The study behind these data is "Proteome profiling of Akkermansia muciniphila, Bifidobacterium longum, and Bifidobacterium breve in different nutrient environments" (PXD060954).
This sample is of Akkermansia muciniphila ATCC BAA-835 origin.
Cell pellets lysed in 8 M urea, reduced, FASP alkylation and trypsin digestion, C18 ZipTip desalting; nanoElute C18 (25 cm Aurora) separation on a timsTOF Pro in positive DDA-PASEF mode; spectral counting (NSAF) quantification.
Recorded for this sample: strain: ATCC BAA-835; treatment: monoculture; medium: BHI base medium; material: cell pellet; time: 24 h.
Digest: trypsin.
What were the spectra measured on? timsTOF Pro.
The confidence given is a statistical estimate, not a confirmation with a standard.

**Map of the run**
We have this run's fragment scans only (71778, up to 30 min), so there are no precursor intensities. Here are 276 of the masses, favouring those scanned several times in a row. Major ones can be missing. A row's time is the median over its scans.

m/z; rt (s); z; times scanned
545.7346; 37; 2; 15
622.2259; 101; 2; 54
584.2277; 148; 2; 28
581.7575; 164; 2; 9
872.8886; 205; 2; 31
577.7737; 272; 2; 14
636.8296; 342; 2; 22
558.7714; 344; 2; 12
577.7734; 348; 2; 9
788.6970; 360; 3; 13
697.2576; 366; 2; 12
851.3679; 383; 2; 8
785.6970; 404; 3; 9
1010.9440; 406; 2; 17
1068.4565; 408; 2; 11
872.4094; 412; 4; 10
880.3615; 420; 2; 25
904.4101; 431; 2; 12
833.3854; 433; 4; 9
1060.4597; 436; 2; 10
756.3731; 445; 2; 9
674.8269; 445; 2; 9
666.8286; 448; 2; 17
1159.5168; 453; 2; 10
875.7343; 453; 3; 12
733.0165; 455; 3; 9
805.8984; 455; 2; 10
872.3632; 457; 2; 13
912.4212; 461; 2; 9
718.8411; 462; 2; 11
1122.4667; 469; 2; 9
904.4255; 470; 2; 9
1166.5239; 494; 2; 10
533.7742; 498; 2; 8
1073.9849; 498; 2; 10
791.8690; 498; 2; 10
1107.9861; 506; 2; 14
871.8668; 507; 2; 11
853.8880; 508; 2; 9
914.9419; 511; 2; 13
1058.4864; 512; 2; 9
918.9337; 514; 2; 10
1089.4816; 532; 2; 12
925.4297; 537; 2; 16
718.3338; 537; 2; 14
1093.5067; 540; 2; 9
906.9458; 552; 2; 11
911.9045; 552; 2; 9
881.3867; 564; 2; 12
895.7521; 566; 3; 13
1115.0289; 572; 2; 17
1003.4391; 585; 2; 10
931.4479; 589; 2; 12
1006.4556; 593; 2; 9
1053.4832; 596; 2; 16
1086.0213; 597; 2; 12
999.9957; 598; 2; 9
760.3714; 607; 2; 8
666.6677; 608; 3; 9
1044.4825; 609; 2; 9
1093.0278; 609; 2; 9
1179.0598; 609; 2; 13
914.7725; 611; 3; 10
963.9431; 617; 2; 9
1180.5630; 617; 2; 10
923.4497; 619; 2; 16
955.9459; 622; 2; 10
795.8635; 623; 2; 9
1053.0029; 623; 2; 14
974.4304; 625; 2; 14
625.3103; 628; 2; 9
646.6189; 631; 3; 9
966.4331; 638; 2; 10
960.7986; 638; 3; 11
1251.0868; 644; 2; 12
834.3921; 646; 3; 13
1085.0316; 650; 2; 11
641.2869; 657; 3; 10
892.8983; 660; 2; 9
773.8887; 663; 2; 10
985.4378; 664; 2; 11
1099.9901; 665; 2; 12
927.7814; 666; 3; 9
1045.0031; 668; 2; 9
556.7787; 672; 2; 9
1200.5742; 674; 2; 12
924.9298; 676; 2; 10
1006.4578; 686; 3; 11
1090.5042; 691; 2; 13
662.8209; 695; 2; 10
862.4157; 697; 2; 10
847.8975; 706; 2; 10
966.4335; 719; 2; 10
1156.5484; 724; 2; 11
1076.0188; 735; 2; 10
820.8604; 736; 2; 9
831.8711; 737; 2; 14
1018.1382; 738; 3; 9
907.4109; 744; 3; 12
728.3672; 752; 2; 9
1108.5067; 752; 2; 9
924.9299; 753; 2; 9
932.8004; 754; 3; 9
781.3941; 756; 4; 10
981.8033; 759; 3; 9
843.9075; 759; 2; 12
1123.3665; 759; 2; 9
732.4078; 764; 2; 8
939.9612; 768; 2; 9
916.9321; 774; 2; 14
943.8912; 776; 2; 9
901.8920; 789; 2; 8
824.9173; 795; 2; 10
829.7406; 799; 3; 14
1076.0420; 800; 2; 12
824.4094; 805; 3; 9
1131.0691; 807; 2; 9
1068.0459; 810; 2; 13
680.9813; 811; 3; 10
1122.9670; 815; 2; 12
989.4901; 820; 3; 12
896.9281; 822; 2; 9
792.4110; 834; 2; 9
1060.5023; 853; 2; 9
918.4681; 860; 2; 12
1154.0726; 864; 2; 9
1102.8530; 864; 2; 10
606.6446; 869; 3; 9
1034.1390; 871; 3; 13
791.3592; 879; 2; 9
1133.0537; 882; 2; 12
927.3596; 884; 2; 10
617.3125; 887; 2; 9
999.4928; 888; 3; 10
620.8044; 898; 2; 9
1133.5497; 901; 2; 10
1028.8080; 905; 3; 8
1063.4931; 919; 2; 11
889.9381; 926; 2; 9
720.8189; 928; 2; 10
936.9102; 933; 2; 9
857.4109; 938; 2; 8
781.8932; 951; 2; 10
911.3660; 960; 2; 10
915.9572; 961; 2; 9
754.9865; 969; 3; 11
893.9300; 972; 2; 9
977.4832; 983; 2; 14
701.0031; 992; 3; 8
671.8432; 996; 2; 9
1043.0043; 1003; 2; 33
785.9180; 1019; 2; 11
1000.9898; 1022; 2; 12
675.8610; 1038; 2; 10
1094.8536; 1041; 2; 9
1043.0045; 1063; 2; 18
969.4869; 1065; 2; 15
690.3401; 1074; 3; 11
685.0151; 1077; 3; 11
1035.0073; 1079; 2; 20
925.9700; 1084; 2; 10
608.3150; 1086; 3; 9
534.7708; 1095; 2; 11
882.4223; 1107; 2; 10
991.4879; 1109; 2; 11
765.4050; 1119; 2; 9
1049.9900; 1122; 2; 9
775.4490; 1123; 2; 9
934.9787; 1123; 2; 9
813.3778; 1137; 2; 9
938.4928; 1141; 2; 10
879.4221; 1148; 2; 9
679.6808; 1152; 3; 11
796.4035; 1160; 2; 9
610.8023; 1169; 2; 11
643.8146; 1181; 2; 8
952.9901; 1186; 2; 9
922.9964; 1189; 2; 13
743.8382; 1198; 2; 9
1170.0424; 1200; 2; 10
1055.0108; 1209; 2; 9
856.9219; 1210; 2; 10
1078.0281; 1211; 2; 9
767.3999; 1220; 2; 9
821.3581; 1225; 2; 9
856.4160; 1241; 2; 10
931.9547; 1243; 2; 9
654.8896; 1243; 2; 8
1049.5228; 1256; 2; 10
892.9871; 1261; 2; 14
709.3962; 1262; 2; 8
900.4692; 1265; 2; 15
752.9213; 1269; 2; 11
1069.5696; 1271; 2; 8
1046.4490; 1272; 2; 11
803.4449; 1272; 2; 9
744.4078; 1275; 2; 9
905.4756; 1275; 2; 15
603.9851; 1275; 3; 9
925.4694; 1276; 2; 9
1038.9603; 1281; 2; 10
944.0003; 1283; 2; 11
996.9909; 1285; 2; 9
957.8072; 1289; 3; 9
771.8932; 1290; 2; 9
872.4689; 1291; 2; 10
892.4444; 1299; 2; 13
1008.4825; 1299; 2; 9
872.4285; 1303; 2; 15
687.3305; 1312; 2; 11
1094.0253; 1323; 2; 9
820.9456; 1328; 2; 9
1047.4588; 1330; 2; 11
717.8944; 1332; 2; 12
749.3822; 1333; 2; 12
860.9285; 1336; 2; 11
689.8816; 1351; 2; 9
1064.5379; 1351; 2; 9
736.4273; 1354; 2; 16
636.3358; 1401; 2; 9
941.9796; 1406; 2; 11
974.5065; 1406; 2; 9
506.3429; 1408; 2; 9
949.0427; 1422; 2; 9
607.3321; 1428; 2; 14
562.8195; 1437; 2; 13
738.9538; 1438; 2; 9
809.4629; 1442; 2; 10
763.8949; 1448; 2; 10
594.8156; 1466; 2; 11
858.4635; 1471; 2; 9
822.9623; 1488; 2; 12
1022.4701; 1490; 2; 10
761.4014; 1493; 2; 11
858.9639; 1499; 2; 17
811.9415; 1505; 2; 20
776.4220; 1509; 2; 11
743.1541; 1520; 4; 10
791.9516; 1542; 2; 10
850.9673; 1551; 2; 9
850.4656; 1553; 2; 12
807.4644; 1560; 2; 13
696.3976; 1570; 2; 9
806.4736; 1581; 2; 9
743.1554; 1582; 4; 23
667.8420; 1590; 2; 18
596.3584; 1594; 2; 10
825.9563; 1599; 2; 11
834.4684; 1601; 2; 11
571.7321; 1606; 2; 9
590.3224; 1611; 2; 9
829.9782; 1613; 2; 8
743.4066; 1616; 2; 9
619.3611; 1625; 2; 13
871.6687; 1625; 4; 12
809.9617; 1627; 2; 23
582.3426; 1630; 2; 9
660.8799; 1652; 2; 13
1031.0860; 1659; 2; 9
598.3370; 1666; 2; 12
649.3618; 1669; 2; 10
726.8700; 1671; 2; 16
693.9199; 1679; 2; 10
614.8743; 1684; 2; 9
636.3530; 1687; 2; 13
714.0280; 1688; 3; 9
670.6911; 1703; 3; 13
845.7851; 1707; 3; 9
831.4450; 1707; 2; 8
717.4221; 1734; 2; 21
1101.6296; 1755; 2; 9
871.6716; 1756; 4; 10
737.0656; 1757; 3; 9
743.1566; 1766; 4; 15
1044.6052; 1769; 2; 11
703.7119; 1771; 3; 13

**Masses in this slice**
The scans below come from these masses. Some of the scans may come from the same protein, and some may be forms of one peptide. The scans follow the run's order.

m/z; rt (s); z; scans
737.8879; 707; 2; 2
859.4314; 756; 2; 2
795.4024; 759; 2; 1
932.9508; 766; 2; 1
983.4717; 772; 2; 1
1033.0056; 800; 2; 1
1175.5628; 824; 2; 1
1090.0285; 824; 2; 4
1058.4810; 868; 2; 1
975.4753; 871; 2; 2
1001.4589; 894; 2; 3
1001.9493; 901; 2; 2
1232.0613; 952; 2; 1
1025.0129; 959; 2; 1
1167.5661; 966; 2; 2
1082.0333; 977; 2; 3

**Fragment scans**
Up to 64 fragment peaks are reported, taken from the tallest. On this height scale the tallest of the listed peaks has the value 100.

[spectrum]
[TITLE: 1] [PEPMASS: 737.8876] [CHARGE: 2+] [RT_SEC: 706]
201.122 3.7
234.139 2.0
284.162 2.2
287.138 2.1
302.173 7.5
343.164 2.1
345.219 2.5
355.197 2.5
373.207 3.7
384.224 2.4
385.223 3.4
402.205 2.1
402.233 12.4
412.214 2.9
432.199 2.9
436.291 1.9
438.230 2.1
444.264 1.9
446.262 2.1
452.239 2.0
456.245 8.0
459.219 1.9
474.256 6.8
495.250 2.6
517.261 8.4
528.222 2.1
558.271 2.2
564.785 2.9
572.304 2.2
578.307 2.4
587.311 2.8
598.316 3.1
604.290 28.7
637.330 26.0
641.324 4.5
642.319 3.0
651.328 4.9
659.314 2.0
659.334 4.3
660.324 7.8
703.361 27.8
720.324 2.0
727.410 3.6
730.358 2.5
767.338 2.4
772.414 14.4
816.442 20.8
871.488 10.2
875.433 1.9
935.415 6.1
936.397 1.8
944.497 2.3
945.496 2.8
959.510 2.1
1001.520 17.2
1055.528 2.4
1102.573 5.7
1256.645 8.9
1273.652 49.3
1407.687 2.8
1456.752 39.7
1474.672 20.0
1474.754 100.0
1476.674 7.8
First choice: TVTATGQIVSDPASK
Confidence: high, 99%
From: Outer membrane autotransporter barrel domain protein (Amuc_0687, B2UPY9)
Assigned peaks: 201.12 (b(2)), 284.16 (b(3)-H2O), 302.17 (b(3)), 355.20 (b(4)-H2O), 373.21 (b(4)), 384.22 (y(4)-H2O), 402.23 (y(4)), 446.26 (a(5)), 456.25 (b(5)-H2O), 474.26 (b(5)), 517.26 (y(5)), 578.31 (y(12)-H2O^2), 587.31 (y(12)^2), 604.29 (y(6)), 641.32 (b(7)-H2O), 659.33 (b(7)), 703.36 (y(7)), 772.41 (b(8)), 816.44 (y(8)), 871.49 (b(9)), 944.50 (y(9)), 1001.52 (y(10)), 1055.53 (b(11)-H2O), 1102.57 (y(11)), 1256.65 (y(13)-H2O)

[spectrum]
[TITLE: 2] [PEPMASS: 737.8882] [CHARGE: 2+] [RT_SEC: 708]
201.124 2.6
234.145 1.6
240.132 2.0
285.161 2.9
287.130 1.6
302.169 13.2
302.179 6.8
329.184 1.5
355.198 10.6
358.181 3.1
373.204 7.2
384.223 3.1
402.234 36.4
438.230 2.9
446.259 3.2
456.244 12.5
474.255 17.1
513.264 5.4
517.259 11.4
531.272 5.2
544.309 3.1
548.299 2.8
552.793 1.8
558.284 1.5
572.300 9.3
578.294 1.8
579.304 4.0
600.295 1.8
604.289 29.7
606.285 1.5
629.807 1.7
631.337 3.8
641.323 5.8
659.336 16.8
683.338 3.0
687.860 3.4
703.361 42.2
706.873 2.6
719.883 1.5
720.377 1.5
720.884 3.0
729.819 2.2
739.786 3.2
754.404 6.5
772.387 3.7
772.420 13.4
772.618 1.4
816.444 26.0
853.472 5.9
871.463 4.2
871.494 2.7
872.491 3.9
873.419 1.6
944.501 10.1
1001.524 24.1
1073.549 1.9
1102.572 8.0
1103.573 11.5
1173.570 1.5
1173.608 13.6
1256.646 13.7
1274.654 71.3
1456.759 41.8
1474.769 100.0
Same precursor as scan 1 and at about the same time. Recurring here: that scan's y(4), y(5), y(6), y(7), y(8), y(9), y(10) and y(11).
First choice: TVTATGQIVSDPASK
Confidence: high, 99%
From: Outer membrane autotransporter barrel domain protein (Amuc_0687, B2UPY9)
Assigned peaks: 201.12 (b(2)), 234.15 (y(2)), 302.17 (b(3)), 355.20 (b(4)-H2O), 373.20 (b(4)), 384.22 (y(4)-H2O), 402.23 (y(4)), 446.26 (a(5)), 456.24 (b(5)-H2O), 474.26 (b(5)), 513.26 (b(6)-H2O), 517.26 (y(5)), 531.27 (b(6)), 578.29 (y(12)-H2O^2), 604.29 (y(6)), 631.34 (a(7)), 641.32 (b(7)-H2O), 659.34 (b(7)), 703.36 (y(7)), 754.40 (b(8)-H2O), 772.42 (b(8)), 816.44 (y(8)), 853.47 (b(9)-H2O), 871.49 (b(9)), 944.50 (y(9)), 1001.52 (y(10)), 1073.55 (b(11)), 1102.57 (y(11)), 1173.61 (y(12)), 1256.65 (y(13)-H2O), 1274.65 (y(13)), 1474.77 (precursor)

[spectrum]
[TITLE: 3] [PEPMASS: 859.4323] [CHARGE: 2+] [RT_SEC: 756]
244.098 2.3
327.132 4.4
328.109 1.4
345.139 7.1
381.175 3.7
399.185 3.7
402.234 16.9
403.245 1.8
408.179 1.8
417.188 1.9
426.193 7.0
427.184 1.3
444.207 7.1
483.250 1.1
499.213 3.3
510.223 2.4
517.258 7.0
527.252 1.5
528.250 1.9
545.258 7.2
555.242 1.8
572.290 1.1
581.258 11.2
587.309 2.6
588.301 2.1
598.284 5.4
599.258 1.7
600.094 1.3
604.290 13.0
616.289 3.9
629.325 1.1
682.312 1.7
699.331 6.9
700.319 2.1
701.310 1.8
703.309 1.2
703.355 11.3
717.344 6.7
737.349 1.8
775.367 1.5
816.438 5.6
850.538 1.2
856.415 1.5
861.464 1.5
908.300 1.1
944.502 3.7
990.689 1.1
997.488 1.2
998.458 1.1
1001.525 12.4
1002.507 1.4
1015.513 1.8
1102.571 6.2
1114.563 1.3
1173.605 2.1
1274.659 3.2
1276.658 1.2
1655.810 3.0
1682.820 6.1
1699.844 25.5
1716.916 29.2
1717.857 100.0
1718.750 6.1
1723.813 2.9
Against scan 2, this peptide measures about 243.09 Da heavier. Shared peaks include that scan's y(6), y(7), y(8), y(9), y(10), y(11), y(12) and y(13). Shifted by that mass: that scan's b(2) to 444.21 (b(4) here), b(3) to 545.26 (b(5) here), b(4) to 616.29 (b(6) here), b(5) to 717.34 (b(7) here), b(8) to 1015.51 (b(10) here).
First choice: QDTVTATGQIVSDPASK
Confidence: high, 99%
From: Outer membrane autotransporter barrel domain protein (Amuc_0687, B2UPY9)
Assigned peaks: 327.13 (b(3)-H2O), 328.11 (b(3)-NH3), 345.14 (b(3)), 399.19 (int VSDP), 402.23 (y(4)), 426.19 (b(4)-H2O), 427.18 (b(4)-NH3), 444.21 (b(4)), 517.26 (y(5)), 527.25 (b(5)-H2O), 545.26 (b(5)), 587.31 (y(12)^2), 588.30 (a(6)), 598.28 (b(6)-H2O), 599.26 (b(6)-NH3), 604.29 (y(6)), 616.29 (b(6)), 629.33 (y(13)-NH3^2), 699.33 (b(7)-H2O), 700.32 (b(7)-NH3), 703.36 (y(7)), 717.34 (b(7)), 816.44 (y(8)), 944.50 (y(9)), 997.49 (b(10)-H2O), 1001.53 (y(10)), 1015.51 (b(10)), 1102.57 (y(11)), 1114.56 (b(11)), 1173.61 (y(12)), 1274.66 (y(13)), 1717.86 (precursor)

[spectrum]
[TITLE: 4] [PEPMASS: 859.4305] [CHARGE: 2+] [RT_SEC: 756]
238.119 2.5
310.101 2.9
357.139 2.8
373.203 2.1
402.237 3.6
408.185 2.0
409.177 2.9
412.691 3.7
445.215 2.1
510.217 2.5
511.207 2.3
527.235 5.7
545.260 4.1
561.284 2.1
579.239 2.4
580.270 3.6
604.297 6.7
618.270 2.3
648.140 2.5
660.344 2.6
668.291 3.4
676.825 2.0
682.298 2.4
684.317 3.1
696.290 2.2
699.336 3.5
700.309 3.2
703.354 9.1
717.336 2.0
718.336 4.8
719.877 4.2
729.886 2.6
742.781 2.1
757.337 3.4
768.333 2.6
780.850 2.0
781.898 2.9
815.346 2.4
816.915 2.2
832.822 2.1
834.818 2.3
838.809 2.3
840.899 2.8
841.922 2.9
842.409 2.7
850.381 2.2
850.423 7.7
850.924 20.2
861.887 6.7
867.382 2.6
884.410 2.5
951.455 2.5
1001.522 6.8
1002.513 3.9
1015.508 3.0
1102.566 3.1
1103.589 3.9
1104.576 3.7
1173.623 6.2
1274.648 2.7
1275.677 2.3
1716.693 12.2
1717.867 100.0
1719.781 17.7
Same precursor as scan 3 and at about the same time. Recurring here: scan 3's b(10), y(4), y(6), y(7), y(10), y(11), y(12) and y(13).
First choice: QDTVTATGQIVSDPASK
Confidence: fairly high, 90%
From: Outer membrane autotransporter barrel domain protein (Amuc_0687, B2UPY9)
Assigned peaks: 402.24 (y(4)), 545.26 (b(5)), 604.30 (y(6)), 699.34 (b(7)-H2O), 700.31 (b(7)-NH3), 703.35 (y(7)), 717.34 (b(7)), 757.34 (b(8)-NH3), 850.42 (precursor-H2O^2), 850.92 (precursor-NH3^2), 884.41 (b(9)-H2O), 1001.52 (y(10)), 1015.51 (b(10)), 1102.57 (y(11)), 1173.62 (y(12)), 1274.65 (y(13)), 1717.87 (precursor)

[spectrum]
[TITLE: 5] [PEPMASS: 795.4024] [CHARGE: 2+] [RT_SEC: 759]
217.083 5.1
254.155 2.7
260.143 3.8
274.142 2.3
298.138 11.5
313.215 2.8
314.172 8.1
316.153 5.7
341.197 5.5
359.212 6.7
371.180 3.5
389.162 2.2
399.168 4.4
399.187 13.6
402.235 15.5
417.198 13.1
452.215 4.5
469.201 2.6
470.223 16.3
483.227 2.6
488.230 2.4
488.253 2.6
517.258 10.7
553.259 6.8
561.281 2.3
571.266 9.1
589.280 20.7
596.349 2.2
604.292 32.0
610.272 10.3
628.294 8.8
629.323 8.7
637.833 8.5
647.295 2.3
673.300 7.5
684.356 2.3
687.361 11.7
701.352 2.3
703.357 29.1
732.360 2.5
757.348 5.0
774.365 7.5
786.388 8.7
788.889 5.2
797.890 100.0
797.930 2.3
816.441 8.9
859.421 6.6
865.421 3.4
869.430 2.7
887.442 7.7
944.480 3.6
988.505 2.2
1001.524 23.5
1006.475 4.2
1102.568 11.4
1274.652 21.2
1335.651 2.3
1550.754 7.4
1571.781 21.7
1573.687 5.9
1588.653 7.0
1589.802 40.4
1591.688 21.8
Compared with scan 2, the neutral mass is about 115.03 Da heavier. The peaks in common include that scan's y(4), y(5), y(6), y(7), y(8), y(10), y(11) and y(13). Moved by the same mass: scan 2's b(2) to 316.15 (b(3) here), b(3) to 417.20 (b(4) here), b(4) to 488.23 (b(5) here), b(5) to 589.28 (b(6) here), b(7) to 774.37 (b(8) here).
First choice: DTVTATGQIVSDPASK
Confidence: high, 99%
From: Outer membrane autotransporter barrel domain protein (Amuc_0687, B2UPY9)
Assigned peaks: 217.08 (b(2)), 298.14 (b(3)-H2O), 316.15 (b(3)), 399.19 (b(4)-H2O), 402.24 (y(4)), 417.20 (b(4)), 470.22 (b(5)-H2O), 488.23 (b(5)), 517.26 (y(5)), 561.28 (a(6)), 571.27 (b(6)-H2O), 589.28 (b(6)), 604.29 (y(6)), 628.29 (b(7)-H2O), 629.32 (y(13)-NH3^2), 637.83 (y(13)^2), 687.36 (y(14)^2), 703.36 (y(7)), 757.35 (b(8)-NH3), 774.37 (b(8)), 786.39 (precursor-H2O^2), 816.44 (y(8)), 869.43 (b(9)-H2O), 887.44 (b(9)), 1001.52 (y(10)), 1102.57 (y(11)), 1274.65 (y(13)), 1589.80 (precursor)

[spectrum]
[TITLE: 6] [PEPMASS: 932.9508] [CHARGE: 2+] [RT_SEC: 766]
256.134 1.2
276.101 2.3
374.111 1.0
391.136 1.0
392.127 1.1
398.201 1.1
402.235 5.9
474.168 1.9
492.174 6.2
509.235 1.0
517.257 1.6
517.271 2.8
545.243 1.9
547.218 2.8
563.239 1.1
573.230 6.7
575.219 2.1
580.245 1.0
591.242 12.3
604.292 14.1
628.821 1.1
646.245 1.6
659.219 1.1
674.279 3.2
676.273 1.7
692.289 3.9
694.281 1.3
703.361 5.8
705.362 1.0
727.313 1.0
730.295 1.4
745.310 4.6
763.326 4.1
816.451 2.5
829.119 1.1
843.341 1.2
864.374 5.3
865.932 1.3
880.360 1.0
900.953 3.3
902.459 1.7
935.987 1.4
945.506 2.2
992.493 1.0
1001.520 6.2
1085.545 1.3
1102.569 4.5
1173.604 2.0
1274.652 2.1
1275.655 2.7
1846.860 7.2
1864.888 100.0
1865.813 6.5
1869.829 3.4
Compared with scan 3, the neutral mass is about 147.04 Da heavier. Recurring here: scan 3's y(5), y(6), y(7), y(8), y(10), y(11), y(12) and y(13). Moved by the same mass: that scan's b(3) to 492.17 (b(4) here), b(4) to 591.24 (b(5) here), b(5) to 692.29 (b(6) here), b(6) to 763.33 (b(7) here), b(7) to 864.37 (b(8) here).
First choice: M(ox)QDTVTATGQIVSDPASK
Confidence: high, 99%
From: Outer membrane autotransporter barrel domain protein (Amuc_0687, B2UPY9)
Assigned peaks: 276.10 (b(2)), 402.24 (y(4)), 474.17 (b(4)-H2O), 492.17 (b(4)), 517.26 (y(5)), 573.23 (b(5)-H2O), 591.24 (b(5)), 604.29 (y(6)), 628.82 (y(13)-H2O^2), 674.28 (b(6)-H2O), 692.29 (b(6)), 703.36 (y(7)), 745.31 (b(7)-H2O), 763.33 (b(7)), 816.45 (y(8)), 864.37 (b(8)), 900.95 (precursor-CH4SO^2), 1001.52 (y(10)), 1085.55 (y(11)-NH3), 1102.57 (y(11)), 1173.60 (y(12)), 1274.65 (y(13)), 1275.66 (y(13) isotope), 1864.89 (precursor)

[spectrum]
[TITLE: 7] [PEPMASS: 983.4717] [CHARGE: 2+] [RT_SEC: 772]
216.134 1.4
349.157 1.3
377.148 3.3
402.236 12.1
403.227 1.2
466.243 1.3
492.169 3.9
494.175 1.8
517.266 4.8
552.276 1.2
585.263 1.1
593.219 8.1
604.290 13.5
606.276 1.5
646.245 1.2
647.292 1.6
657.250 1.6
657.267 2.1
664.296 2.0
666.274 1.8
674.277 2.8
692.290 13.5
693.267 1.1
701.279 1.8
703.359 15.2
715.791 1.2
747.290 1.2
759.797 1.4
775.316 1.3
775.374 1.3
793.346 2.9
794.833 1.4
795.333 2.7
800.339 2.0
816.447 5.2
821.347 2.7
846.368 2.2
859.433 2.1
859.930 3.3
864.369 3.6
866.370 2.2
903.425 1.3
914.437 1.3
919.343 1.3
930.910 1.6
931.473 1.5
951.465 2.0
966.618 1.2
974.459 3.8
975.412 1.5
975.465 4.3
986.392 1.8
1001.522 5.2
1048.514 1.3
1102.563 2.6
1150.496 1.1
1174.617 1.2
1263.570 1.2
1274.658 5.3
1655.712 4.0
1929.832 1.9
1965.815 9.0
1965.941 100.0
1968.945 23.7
Relative to scan 6, the neutral mass is about 101.04 Da heavier. The peaks in common include scan 6's y(4), y(5), y(6), y(7), y(8), y(10), y(11) and y(13). Shifted by that mass: scan 6's b(2) to 377.15 (b(3) here), b(4) to 593.22 (b(5) here), b(5) to 692.29 (b(6) here), b(6) to 793.35 (b(7) here), b(7) to 864.37 (b(8) here).
First choice: TM(ox)QDTVTATGQIVSDPASK
Confidence: high, 99%
From: Outer membrane autotransporter barrel domain protein (Amuc_0687, B2UPY9)
Assigned peaks: 216.13 (y(2)-H2O), 349.16 (a(3)), 377.15 (b(3)), 402.24 (y(4)), 492.17 (b(4)), 517.27 (y(5)), 593.22 (b(5)), 604.29 (y(6)), 664.30 (a(6)), 674.28 (b(6)-H2O), 692.29 (b(6)), 703.36 (y(7)), 775.32 (b(7)-H2O), 793.35 (b(7)), 816.45 (y(8)), 846.37 (b(8)-H2O), 859.43 (y(17)^2), 859.93 (y(17)^2 isotope), 864.37 (b(8)), 974.46 (precursor-H2O^2), 1001.52 (y(10)), 1102.56 (y(11)), 1150.50 (b(11)), 1263.57 (b(12)), 1274.66 (y(13)), 1965.94 (precursor)

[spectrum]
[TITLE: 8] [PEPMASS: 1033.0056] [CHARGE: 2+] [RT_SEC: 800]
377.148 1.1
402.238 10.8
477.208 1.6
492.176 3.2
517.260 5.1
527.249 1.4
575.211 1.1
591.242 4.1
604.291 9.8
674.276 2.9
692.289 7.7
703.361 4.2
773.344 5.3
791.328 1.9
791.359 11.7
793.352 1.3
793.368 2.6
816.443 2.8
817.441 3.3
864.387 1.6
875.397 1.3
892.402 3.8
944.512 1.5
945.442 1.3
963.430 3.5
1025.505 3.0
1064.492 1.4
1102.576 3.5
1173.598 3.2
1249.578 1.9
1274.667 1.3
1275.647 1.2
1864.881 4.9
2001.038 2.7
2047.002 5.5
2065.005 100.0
Compared with scan 7, this peptide measures about 99.07 Da heavier. Recurring here: scan 7's y(4), y(5), y(6), y(7), y(8), y(11) and y(13). Shifted by that mass: scan 7's b(4) to 591.24 (b(5) here), b(5) to 692.29 (b(6) here), b(6) to 791.36 (b(7) here), b(7) to 892.40 (b(8) here), b(8) to 963.43 (b(9) here).
First choice: VTM(ox)QDTVTATGQIVSDPASK
Confidence: high, 99%
From: Outer membrane autotransporter barrel domain protein (Amuc_0687, B2UPY9)
Assigned peaks: 377.15 (int TM(ox)Q), 402.24 (y(4)), 492.18 (int TM(ox)QD), 517.26 (y(5)), 527.25 (b(5)-CH4SO), 591.24 (b(5)), 604.29 (y(6)), 674.28 (b(6)-H2O), 692.29 (b(6)), 703.36 (y(7)), 773.34 (b(7)-H2O), 791.36 (b(7)), 816.44 (y(8)), 875.40 (b(8)-NH3), 892.40 (b(8)), 944.51 (y(9)), 945.44 (b(9)-H2O), 963.43 (b(9)), 1064.49 (b(10)), 1102.58 (y(11)), 1173.60 (y(12)), 1249.58 (b(12)), 1274.67 (y(13)), 1864.88 (y(18)), 2065.01 (precursor)

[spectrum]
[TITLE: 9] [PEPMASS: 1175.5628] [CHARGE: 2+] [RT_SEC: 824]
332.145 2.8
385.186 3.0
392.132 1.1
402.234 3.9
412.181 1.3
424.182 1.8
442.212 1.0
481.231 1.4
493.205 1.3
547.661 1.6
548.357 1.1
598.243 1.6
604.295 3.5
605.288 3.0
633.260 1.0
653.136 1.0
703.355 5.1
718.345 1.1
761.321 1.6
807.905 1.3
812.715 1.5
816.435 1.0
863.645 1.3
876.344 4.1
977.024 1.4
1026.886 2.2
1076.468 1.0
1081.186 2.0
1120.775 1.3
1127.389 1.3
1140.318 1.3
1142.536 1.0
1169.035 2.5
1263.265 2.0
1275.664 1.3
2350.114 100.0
Relative to scan 8, this peptide measures about 285.11 Da heavier. Shared peaks include that scan's y(4), y(6), y(7) and y(8). Shifted by that mass: that scan's b(5) to 876.34 (b(8) here), b(7) to 1076.47 (b(10) here).
First choice: GNNVTM(ox)QDTVTATGQIVSDPASK
Confidence: fairly high, 90%
From: Outer membrane autotransporter barrel domain protein (Amuc_0687, B2UPY9)
Assigned peaks: 385.19 (b(4)), 402.23 (y(4)), 604.30 (y(6)), 633.26 (b(6)), 703.36 (y(7)), 761.32 (b(7)), 816.44 (y(8)), 876.34 (b(8)), 1076.47 (b(10)), 2350.11 (precursor)

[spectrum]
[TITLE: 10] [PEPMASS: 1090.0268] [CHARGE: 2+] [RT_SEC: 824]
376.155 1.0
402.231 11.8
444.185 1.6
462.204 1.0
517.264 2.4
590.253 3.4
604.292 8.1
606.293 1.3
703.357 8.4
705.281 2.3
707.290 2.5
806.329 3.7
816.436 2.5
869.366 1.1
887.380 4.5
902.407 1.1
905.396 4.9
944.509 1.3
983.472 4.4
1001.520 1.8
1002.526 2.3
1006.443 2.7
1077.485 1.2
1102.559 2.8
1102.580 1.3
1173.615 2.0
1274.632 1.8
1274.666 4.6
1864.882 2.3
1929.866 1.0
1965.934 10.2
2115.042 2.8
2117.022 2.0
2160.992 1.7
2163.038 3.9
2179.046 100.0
Against scan 8, this peptide measures about 114.04 Da heavier. Recurring here: scan 8's y(6), y(7), y(8), y(9), y(11), y(12), y(13) and y(18). Moved by the same mass: that scan's b(5) to 705.28 (b(6) here), b(6) to 806.33 (b(7) here), b(7) to 905.40 (b(8) here), b(8) to 1006.44 (b(9) here), b(9) to 1077.49 (b(10) here).
First choice: NVTM(ox)QDTVTATGQIVSDPASK
Confidence: high, 99%
From: Outer membrane autotransporter barrel domain protein (Amuc_0687, B2UPY9)
Assigned peaks: 402.23 (y(4)), 444.19 (b(4)-H2O), 462.20 (b(4)), 517.26 (y(5)), 590.25 (b(5)), 604.29 (y(6)), 703.36 (y(7)), 705.28 (b(6)), 806.33 (b(7)), 816.44 (y(8)), 887.38 (b(8)-H2O), 905.40 (b(8)), 944.51 (y(9)), 983.47 (y(19)^2), 1001.52 (y(10)), 1006.44 (b(9)), 1077.49 (b(10)), 1102.58 (y(11)), 1173.62 (y(12)), 1274.67 (y(13)), 1864.88 (y(18)), 1965.93 (y(19)), 2179.05 (precursor)

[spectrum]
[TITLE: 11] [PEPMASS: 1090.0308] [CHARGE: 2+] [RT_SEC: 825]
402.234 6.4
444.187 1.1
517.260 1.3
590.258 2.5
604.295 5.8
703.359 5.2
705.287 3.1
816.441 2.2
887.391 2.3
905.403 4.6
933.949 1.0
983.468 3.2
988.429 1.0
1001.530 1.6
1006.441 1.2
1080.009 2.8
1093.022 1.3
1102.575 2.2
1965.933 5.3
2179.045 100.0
The same precursor as scan 10 and at about the same time. Shared peaks include that scan's y(5), y(6), y(7), y(8), y(10), y(11), y(19) and y(19)^2.
First choice: NVTM(ox)QDTVTATGQIVSDPASK
Confidence: high, 99%
From: Outer membrane autotransporter barrel domain protein (Amuc_0687, B2UPY9)
Assigned peaks: 402.23 (y(4)), 444.19 (b(4)-H2O), 517.26 (y(5)), 590.26 (b(5)), 604.30 (y(6)), 703.36 (y(7)), 705.29 (b(6)), 816.44 (y(8)), 887.39 (b(8)-H2O), 905.40 (b(8)), 983.47 (y(19)^2), 988.43 (b(9)-H2O), 1001.53 (y(10)), 1006.44 (b(9)), 1102.58 (y(11)), 1965.93 (y(19)), 2179.05 (precursor)

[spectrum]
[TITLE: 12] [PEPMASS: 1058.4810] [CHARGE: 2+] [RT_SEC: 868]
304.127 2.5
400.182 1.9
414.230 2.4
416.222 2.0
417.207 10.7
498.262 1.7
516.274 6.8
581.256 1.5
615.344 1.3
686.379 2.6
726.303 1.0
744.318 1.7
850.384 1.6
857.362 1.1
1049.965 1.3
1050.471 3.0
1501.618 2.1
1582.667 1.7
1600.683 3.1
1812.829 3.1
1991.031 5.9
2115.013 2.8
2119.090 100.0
First choice: TTYNTYNNSNEQAVVLGNN
Confidence: fairly high, 90%
From: Outer membrane autotransporter barrel domain protein (Amuc_0687, B2UPY9)
Assigned peaks: 304.13 (y(3)), 400.18 (y(4)-NH3), 417.21 (y(4)), 516.27 (y(5)), 581.26 (b(5)), 615.34 (y(6)), 686.38 (y(7)), 726.30 (b(6)-H2O), 744.32 (b(6)), 1049.97 (precursor-NH3^2), 1050.47 (precursor-NH3^2 isotope), 1501.62 (b(13)), 1582.67 (b(14)-H2O), 1600.68 (b(14)), 1812.83 (b(16))

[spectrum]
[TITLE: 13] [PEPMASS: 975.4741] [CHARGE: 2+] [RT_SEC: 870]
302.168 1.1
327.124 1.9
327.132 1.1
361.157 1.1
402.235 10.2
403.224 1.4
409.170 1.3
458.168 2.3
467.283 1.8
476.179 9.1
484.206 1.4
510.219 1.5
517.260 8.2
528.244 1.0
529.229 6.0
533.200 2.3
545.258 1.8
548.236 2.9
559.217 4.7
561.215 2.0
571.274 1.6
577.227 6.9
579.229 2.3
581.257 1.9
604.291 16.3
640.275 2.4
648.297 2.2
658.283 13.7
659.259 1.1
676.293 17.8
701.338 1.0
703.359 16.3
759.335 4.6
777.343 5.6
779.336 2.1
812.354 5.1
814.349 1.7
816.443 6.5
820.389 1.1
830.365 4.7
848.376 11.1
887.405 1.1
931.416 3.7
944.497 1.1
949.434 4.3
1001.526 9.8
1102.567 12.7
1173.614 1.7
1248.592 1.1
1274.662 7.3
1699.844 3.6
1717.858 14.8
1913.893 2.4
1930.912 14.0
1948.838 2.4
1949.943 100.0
Relative to scan 7, the neutral mass is about 16.00 Da lighter. The peaks in common include scan 7's y(4), y(5), y(6), y(7), y(8), y(10), y(11) and y(13). Moved by the same mass: that scan's b(3) to 361.16, b(4) to 476.18, b(5) to 577.23, b(6) to 676.29, b(7) to 777.34.
First choice: TMQDTVTATGQIVSDPASK
Confidence: high, 99%
From: Outer membrane autotransporter barrel domain protein (Amuc_0687, B2UPY9)
Assigned peaks: 302.17 (int TVT), 361.16 (b(3)), 402.24 (y(4)), 458.17 (b(4)-H2O), 476.18 (b(4)), 517.26 (y(5)), 559.22 (b(5)-H2O), 577.23 (b(5)), 604.29 (y(6)), 648.30 (a(6)), 658.28 (b(6)-H2O), 659.26 (b(6)-NH3), 676.29 (b(6)), 703.36 (y(7)), 759.34 (b(7)-H2O), 777.34 (b(7)), 816.44 (y(8)), 820.39 (a(8)), 830.37 (b(8)-H2O), 848.38 (b(8)), 931.42 (b(9)-H2O), 944.50 (y(9)), 949.43 (b(9)), 1001.53 (y(10)), 1102.57 (y(11)), 1173.61 (y(12)), 1274.66 (y(13)), 1699.84 (y(17)-H2O), 1717.86 (y(17)), 1949.94 (precursor)

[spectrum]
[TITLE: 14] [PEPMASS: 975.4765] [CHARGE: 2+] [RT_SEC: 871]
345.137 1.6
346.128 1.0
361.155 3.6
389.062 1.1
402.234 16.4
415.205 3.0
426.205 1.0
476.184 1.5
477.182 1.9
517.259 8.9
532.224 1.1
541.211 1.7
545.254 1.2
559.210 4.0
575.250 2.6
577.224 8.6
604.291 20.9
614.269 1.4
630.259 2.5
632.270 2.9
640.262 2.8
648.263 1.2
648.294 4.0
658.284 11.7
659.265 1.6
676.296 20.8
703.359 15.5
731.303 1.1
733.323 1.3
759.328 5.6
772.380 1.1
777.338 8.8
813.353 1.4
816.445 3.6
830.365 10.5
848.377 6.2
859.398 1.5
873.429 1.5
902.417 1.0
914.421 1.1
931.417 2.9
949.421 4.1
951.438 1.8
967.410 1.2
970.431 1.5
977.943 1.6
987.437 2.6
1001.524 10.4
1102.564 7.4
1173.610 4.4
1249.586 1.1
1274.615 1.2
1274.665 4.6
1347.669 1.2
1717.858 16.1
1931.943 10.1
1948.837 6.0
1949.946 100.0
The same precursor as scan 13 and at about the same time. Shared peaks include scan 13's y(6), y(7), y(8), y(10), y(11), y(12), y(13) and y(17).
First choice: TMQDTVTATGQIVSDPASK
Confidence: high, 99%
From: Outer membrane autotransporter barrel domain protein (Amuc_0687, B2UPY9)
Assigned peaks: 345.14 (int QDT), 361.16 (b(3)), 402.23 (y(4)), 476.18 (b(4)), 517.26 (y(5)), 559.21 (b(5)-H2O), 577.22 (b(5)), 604.29 (y(6)), 658.28 (b(6)-H2O), 659.27 (b(6)-NH3), 676.30 (b(6)), 703.36 (y(7)), 759.33 (b(7)-H2O), 777.34 (b(7)), 816.45 (y(8)), 830.37 (b(8)-H2O), 848.38 (b(8)), 931.42 (b(9)-H2O), 949.42 (b(9)), 1001.52 (y(10)), 1102.56 (y(11)), 1173.61 (y(12)), 1274.67 (y(13)), 1717.86 (y(17)), 1949.95 (precursor)

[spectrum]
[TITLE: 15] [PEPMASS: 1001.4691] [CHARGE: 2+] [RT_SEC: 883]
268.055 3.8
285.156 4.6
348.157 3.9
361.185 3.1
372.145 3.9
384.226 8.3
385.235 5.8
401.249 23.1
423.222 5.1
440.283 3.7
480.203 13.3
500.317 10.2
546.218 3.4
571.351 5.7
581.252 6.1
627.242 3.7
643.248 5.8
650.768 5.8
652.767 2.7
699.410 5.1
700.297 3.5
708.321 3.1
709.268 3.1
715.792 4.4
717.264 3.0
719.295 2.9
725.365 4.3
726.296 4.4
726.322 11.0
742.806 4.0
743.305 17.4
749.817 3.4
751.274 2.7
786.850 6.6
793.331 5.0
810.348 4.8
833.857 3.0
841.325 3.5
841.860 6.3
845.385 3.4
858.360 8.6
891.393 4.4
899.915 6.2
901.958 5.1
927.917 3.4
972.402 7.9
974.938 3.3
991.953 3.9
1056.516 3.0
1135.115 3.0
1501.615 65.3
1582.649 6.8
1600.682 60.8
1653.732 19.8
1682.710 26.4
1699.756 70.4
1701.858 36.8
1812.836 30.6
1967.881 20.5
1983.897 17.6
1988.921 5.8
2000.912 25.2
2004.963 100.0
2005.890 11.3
Against scan 12, the neutral mass is about 114.02 Da lighter. Recurring here: that scan's b(5), b(13), b(14) and b(16).
First choice: TTYNTYNNSNEQAVVLGN
Confidence: low, 60%
Also possible: something unlisted (low, 40%)
From: Outer membrane autotransporter barrel domain protein (Amuc_0687, B2UPY9), if the peptide is right
Assigned peaks: 285.16 (y(3)-H2O), 348.16 (b(3)-H2O), 384.23 (y(4)-H2O), 480.20 (b(4)), 581.25 (b(5)), 858.36 (b(7)), 972.40 (b(8)), 1501.62 (b(13)), 1600.68 (b(14)), 1682.71 (b(15)-NH3), 1699.76 (b(15)), 1812.84 (b(16))

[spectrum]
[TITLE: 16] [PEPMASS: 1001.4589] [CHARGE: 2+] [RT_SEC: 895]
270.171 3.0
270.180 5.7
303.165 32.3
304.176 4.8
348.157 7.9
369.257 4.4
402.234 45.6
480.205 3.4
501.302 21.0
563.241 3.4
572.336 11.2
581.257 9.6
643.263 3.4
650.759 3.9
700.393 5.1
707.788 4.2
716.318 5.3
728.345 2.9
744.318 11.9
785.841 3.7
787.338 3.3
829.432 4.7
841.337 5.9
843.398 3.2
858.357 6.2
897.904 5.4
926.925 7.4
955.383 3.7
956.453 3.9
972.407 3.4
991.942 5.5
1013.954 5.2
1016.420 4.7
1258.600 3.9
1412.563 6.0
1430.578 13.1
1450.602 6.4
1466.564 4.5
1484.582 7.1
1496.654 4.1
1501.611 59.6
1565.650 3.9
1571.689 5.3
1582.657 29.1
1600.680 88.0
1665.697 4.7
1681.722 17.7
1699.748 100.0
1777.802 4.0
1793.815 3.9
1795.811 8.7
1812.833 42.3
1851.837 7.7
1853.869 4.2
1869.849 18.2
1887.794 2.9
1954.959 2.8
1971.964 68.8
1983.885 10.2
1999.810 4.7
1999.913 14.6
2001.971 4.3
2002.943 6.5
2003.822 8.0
Relative to scan 12, this peptide measures about 114.04 Da lighter. Shared peaks include that scan's b(5), b(6), b(13), b(14) and b(16). Shifted by that mass: that scan's y(4) to 303.17 (y(3) here), y(5) to 402.23 (y(4) here), y(6) to 501.30 (y(5) here), y(7) to 572.34 (y(6) here).
First choice: TTYNTYNNSNEQAVVLGN
Confidence: high, 99%
From: Outer membrane autotransporter barrel domain protein (Amuc_0687, B2UPY9)
Assigned peaks: 270.18 (int AVV), 303.17 (y(3)), 348.16 (b(3)-H2O), 402.23 (y(4)), 480.21 (b(4)), 501.30 (y(5)), 563.24 (b(5)-H2O), 572.34 (y(6)), 581.26 (b(5)), 700.39 (y(7)), 716.32 (a(6)), 744.32 (b(6)), 829.43 (y(8)), 841.34 (b(7)-NH3), 858.36 (b(7)), 955.38 (b(8)-NH3), 972.41 (b(8)), 1258.60 (y(12)), 1412.56 (b(12)-H2O), 1430.58 (b(12)), 1484.58 (b(13)-NH3), 1501.61 (b(13)), 1582.66 (b(14)-H2O), 1600.68 (b(14)), 1681.72 (b(15)-H2O), 1699.75 (b(15)), 1795.81 (b(16)-NH3), 1812.83 (b(16)), 1851.84 (b(17)-H2O), 1869.85 (b(17))

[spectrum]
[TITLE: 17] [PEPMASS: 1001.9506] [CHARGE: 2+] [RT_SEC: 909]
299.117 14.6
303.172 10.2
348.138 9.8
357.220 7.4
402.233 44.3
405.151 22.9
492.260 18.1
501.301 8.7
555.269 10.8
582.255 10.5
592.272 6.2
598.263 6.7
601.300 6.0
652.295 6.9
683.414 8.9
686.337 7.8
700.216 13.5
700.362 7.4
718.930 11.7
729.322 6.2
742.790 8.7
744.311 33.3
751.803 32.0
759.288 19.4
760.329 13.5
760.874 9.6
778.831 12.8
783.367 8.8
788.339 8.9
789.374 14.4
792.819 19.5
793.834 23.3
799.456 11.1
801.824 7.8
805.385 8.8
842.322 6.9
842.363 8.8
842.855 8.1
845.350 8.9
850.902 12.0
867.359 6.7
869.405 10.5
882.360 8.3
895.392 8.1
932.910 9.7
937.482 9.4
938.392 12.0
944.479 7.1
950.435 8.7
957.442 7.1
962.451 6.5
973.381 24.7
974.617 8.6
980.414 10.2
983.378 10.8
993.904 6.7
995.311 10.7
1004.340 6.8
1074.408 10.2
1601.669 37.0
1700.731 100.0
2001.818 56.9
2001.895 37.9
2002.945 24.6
First choice: TTYDTYNNSNEQAVVLGN
Confidence: low, 60%
Also possible: something unlisted (low, 40%)
From: Outer membrane autotransporter barrel domain protein (Amuc_0687, B2UPY9) (or a close relative), if the peptide is right
Assigned peaks: 402.23 (y(4)), 501.30 (y(5)), 842.32 (b(7)-NH3), 973.38 (b(8)), 1601.67 (b(14)), 1700.73 (b(15))

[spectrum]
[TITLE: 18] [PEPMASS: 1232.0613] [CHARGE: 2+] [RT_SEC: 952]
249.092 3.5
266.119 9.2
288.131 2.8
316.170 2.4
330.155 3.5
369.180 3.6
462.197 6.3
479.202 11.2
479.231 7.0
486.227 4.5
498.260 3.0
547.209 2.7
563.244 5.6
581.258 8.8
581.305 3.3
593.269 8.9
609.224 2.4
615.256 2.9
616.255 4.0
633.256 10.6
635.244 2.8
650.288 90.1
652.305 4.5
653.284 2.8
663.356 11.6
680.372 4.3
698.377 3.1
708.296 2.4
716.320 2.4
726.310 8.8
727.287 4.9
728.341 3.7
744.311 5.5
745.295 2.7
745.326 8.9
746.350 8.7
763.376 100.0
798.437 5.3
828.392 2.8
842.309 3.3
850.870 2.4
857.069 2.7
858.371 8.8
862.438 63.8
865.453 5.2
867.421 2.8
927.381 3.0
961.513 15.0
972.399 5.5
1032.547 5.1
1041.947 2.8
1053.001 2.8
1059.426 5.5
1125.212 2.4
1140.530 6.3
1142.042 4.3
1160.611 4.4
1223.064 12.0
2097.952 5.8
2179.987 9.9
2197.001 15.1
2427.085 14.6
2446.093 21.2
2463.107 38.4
Compared with scan 16, this peptide measures about 461.20 Da heavier. Shared peaks include scan 16's b(5), b(6), b(7) and b(8).
First choice: TTYNTYNNSNEQAVVLGNNVTM(ox)
Confidence: low, 60%
Also possible: something unlisted (low, 40%)
From: Outer membrane autotransporter barrel domain protein (Amuc_0687, B2UPY9), if the peptide is right
Assigned peaks: 249.09 (y(2)-H2O), 462.20 (b(4)-H2O), 563.24 (b(5)-H2O), 581.26 (b(5)), 633.26 (y(6)-H2O), 716.32 (a(6)), 726.31 (b(6)-H2O), 727.29 (b(6)-NH3), 744.31 (b(6)), 746.35 (y(7)-H2O), 858.37 (b(7)), 972.40 (b(8)), 1059.43 (b(9)), 1223.06 (precursor-H2O^2), 2097.95 (b(19)), 2179.99 (b(20)-NH3), 2197.00 (b(20)), 2463.11 (precursor)

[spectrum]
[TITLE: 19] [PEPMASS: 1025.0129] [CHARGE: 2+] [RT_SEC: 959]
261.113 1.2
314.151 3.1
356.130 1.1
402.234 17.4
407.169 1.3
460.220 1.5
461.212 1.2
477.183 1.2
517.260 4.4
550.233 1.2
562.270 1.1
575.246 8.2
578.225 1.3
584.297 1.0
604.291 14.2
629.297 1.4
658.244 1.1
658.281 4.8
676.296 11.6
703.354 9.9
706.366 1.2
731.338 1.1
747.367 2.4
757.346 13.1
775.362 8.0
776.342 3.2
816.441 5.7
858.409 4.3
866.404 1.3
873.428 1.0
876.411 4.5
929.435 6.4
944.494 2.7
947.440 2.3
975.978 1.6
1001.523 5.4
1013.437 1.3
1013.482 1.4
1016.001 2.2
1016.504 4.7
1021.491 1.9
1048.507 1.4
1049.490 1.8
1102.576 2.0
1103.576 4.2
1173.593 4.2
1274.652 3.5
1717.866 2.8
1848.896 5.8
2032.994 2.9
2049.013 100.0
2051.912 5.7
Compared with scan 8, the neutral mass is about 15.99 Da lighter. The peaks in common include that scan's y(5), y(6), y(7), y(8), y(9), y(11), y(12) and y(13). Shifted by that mass: that scan's b(5) to 575.25, b(6) to 676.30, b(7) to 775.36, b(8) to 876.41, b(9) to 947.44.
First choice: VTMQDTVTATGQIVSDPASK
Confidence: high, 99%
From: Outer membrane autotransporter barrel domain protein (Amuc_0687, B2UPY9)
Assigned peaks: 314.15 (b(3)-H2O), 402.23 (y(4)), 460.22 (b(4)), 517.26 (y(5)), 575.25 (b(5)), 604.29 (y(6)), 658.28 (b(6)-H2O), 676.30 (b(6)), 703.35 (y(7)), 747.37 (a(7)), 757.35 (b(7)-H2O), 775.36 (b(7)), 816.44 (y(8)), 858.41 (b(8)-H2O), 876.41 (b(8)), 929.44 (b(9)-H2O), 944.49 (y(9)), 947.44 (b(9)), 1001.52 (y(10)), 1016.00 (precursor-H2O^2), 1016.50 (precursor-NH3^2), 1048.51 (b(10)), 1102.58 (y(11)), 1173.59 (y(12)), 1274.65 (y(13)), 1717.87 (y(17)), 1848.90 (y(18)), 2049.01 (precursor)

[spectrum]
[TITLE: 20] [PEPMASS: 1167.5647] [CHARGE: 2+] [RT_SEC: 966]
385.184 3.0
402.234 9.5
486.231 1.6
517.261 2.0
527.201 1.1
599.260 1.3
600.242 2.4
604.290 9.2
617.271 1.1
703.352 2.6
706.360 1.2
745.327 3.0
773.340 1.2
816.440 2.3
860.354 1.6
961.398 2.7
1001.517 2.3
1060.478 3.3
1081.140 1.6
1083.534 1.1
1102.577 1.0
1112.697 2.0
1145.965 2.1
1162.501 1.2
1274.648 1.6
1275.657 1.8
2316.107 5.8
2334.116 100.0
Against scan 9, this peptide measures about 16.00 Da lighter. The peaks in common include that scan's b(4), y(4), y(6), y(7) and y(8). Moved by the same mass: that scan's b(6) to 617.27, b(7) to 745.33, b(8) to 860.35, b(10) to 1060.48.
First choice: GNNVTMQDTVTATGQIVSDPASK
Confidence: high, 99%
From: Outer membrane autotransporter barrel domain protein (Amuc_0687, B2UPY9)
Assigned peaks: 385.18 (b(4)), 402.23 (y(4)), 486.23 (b(5)), 517.26 (y(5)), 599.26 (b(6)-H2O), 600.24 (b(6)-NH3), 604.29 (y(6)), 617.27 (b(6)), 703.35 (y(7)), 745.33 (b(7)), 816.44 (y(8)), 860.35 (b(8)), 961.40 (b(9)), 1001.52 (y(10)), 1060.48 (b(10)), 1102.58 (y(11)), 1274.65 (y(13)), 1275.66 (y(13) isotope), 2334.12 (precursor)

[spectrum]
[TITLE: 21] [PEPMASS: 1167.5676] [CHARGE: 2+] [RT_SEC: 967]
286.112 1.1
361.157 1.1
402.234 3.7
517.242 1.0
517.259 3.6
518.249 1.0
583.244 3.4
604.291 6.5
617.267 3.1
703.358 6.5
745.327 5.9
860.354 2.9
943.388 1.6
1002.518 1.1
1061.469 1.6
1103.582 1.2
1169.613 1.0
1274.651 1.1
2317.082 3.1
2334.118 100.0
Same precursor as scan 20 and at about the same time. Shared peaks include scan 20's b(6), b(7), b(8), y(4), y(5), y(6), y(7) and y(13).
First choice: GNNVTMQDTVTATGQIVSDPASK
Confidence: fairly high, 90%
From: Outer membrane autotransporter barrel domain protein (Amuc_0687, B2UPY9)
Assigned peaks: 286.11 (b(3)), 402.23 (y(4)), 517.26 (y(5)), 604.29 (y(6)), 617.27 (b(6)), 703.36 (y(7)), 745.33 (b(7)), 860.35 (b(8)), 943.39 (b(9)-H2O), 1274.65 (y(13)), 2334.12 (precursor)

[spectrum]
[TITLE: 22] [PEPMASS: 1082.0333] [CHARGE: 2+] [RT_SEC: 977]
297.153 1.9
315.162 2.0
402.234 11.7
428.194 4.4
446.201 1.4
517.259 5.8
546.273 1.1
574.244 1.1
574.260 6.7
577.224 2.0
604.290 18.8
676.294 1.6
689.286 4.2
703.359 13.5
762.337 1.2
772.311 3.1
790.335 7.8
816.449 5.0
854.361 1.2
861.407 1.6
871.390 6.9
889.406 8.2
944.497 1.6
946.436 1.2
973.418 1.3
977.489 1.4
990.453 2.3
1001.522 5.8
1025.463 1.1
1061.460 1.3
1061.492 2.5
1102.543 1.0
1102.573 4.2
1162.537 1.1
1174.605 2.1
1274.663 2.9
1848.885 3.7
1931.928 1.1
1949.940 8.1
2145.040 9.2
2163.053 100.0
Against scan 10, the neutral mass is about 15.99 Da lighter. Shared peaks include that scan's y(5), y(6), y(7), y(8), y(9), y(10), y(11) and y(13). Shifted by that mass: that scan's b(5) to 574.26, b(6) to 689.29, b(7) to 790.34, b(8) to 889.41, b(9) to 990.45.
First choice: NVTMQDTVTATGQIVSDPASK
Confidence: high, 99%
From: Outer membrane autotransporter barrel domain protein (Amuc_0687, B2UPY9)
Assigned peaks: 297.15 (b(3)-H2O), 315.16 (b(3)), 402.23 (y(4)), 428.19 (b(4)-H2O), 446.20 (b(4)), 517.26 (y(5)), 574.26 (b(5)), 604.29 (y(6)), 689.29 (b(6)), 703.36 (y(7)), 762.34 (a(7)), 790.34 (b(7)), 816.45 (y(8)), 861.41 (a(8)), 871.39 (b(8)-H2O), 889.41 (b(8)), 944.50 (y(9)), 973.42 (b(9)-NH3), 990.45 (b(9)), 1001.52 (y(10)), 1061.49 (b(10)), 1102.57 (y(11)), 1162.54 (b(11)), 1274.66 (y(13)), 1848.89 (y(18)), 1931.93 (y(19)-H2O), 1949.94 (y(19)), 2163.05 (precursor)

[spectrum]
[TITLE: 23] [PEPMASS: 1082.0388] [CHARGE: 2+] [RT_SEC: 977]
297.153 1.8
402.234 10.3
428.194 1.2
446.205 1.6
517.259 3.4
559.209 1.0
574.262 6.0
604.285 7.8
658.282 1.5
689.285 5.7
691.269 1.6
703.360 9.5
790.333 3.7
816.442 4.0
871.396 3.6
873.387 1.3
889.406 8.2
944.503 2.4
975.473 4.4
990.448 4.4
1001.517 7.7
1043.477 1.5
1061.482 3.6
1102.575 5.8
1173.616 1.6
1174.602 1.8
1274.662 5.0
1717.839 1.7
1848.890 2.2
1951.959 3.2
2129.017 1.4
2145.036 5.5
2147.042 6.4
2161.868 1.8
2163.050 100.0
Same precursor as scan 22 and at about the same time. The peaks in common include that scan's y(6), y(7), y(8), y(9), y(10), y(11), y(13) and y(18).
First choice: NVTMQDTVTATGQIVSDPASK
Confidence: fairly high, 90%
From: Outer membrane autotransporter barrel domain protein (Amuc_0687, B2UPY9)
Assigned peaks: 297.15 (b(3)-H2O), 402.23 (y(4)), 428.19 (b(4)-H2O), 446.21 (b(4)), 517.26 (y(5)), 574.26 (b(5)), 604.29 (y(6)), 689.29 (b(6)), 703.36 (y(7)), 790.33 (b(7)), 816.44 (y(8)), 871.40 (b(8)-H2O), 889.41 (b(8)), 944.50 (y(9)), 975.47 (y(19)^2), 990.45 (b(9)), 1001.52 (y(10)), 1043.48 (b(10)-H2O), 1061.48 (b(10)), 1102.58 (y(11)), 1173.62 (y(12)), 1274.66 (y(13)), 1717.84 (y(17)), 1848.89 (y(18)), 2163.05 (precursor)

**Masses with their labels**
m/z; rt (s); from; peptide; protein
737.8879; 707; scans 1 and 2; TVTATGQIVSDPASK; Outer membrane autotransporter barrel domain protein (B2UPY9)
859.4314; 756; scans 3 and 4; QDTVTATGQIVSDPASK; Outer membrane autotransporter barrel domain protein (B2UPY9)
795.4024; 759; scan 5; DTVTATGQIVSDPASK; Outer membrane autotransporter barrel domain protein (B2UPY9)
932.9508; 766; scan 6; M(ox)QDTVTATGQIVSDPASK; Outer membrane autotransporter barrel domain protein (B2UPY9)
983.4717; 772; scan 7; TM(ox)QDTVTATGQIVSDPASK; Outer membrane autotransporter barrel domain protein (B2UPY9)
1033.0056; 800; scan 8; VTM(ox)QDTVTATGQIVSDPASK; Outer membrane autotransporter barrel domain protein (B2UPY9)
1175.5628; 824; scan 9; GNNVTM(ox)QDTVTATGQIVSDPASK; Outer membrane autotransporter barrel domain protein (B2UPY9)
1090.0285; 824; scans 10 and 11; NVTM(ox)QDTVTATGQIVSDPASK; Outer membrane autotransporter barrel domain protein (B2UPY9)
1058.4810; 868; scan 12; TTYNTYNNSNEQAVVLGNN; Outer membrane autotransporter barrel domain protein (B2UPY9)
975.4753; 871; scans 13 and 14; TMQDTVTATGQIVSDPASK; Outer membrane autotransporter barrel domain protein (B2UPY9)
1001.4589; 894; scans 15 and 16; TTYNTYNNSNEQAVVLGN; Outer membrane autotransporter barrel domain protein (B2UPY9)
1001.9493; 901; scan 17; TTYDTYNNSNEQAVVLGN (uncertain); Outer membrane autotransporter barrel domain protein (B2UPY9) (or a close relative), if the peptide is right
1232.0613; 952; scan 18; TTYNTYNNSNEQAVVLGNNVTM(ox) (uncertain); Outer membrane autotransporter barrel domain protein (B2UPY9), if the peptide is right
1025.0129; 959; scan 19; VTMQDTVTATGQIVSDPASK; Outer membrane autotransporter barrel domain protein (B2UPY9)
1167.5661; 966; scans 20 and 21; GNNVTMQDTVTATGQIVSDPASK; Outer membrane autotransporter barrel domain protein (B2UPY9)
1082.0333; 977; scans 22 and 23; NVTMQDTVTATGQIVSDPASK; Outer membrane autotransporter barrel domain protein (B2UPY9)

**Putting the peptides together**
- Scans 1, 2, 3, 4, 5, 6, 7, 8, 9, 10, 11, 12, 13, 14, 16, 19, 20, 21, 22 and 23: 10 peptides of Outer membrane autotransporter barrel domain protein (Amuc_0687, B2UPY9). These scans cover residues 192-230 of its 1044 residues. Scans 15, 17 and 18 may belong here too.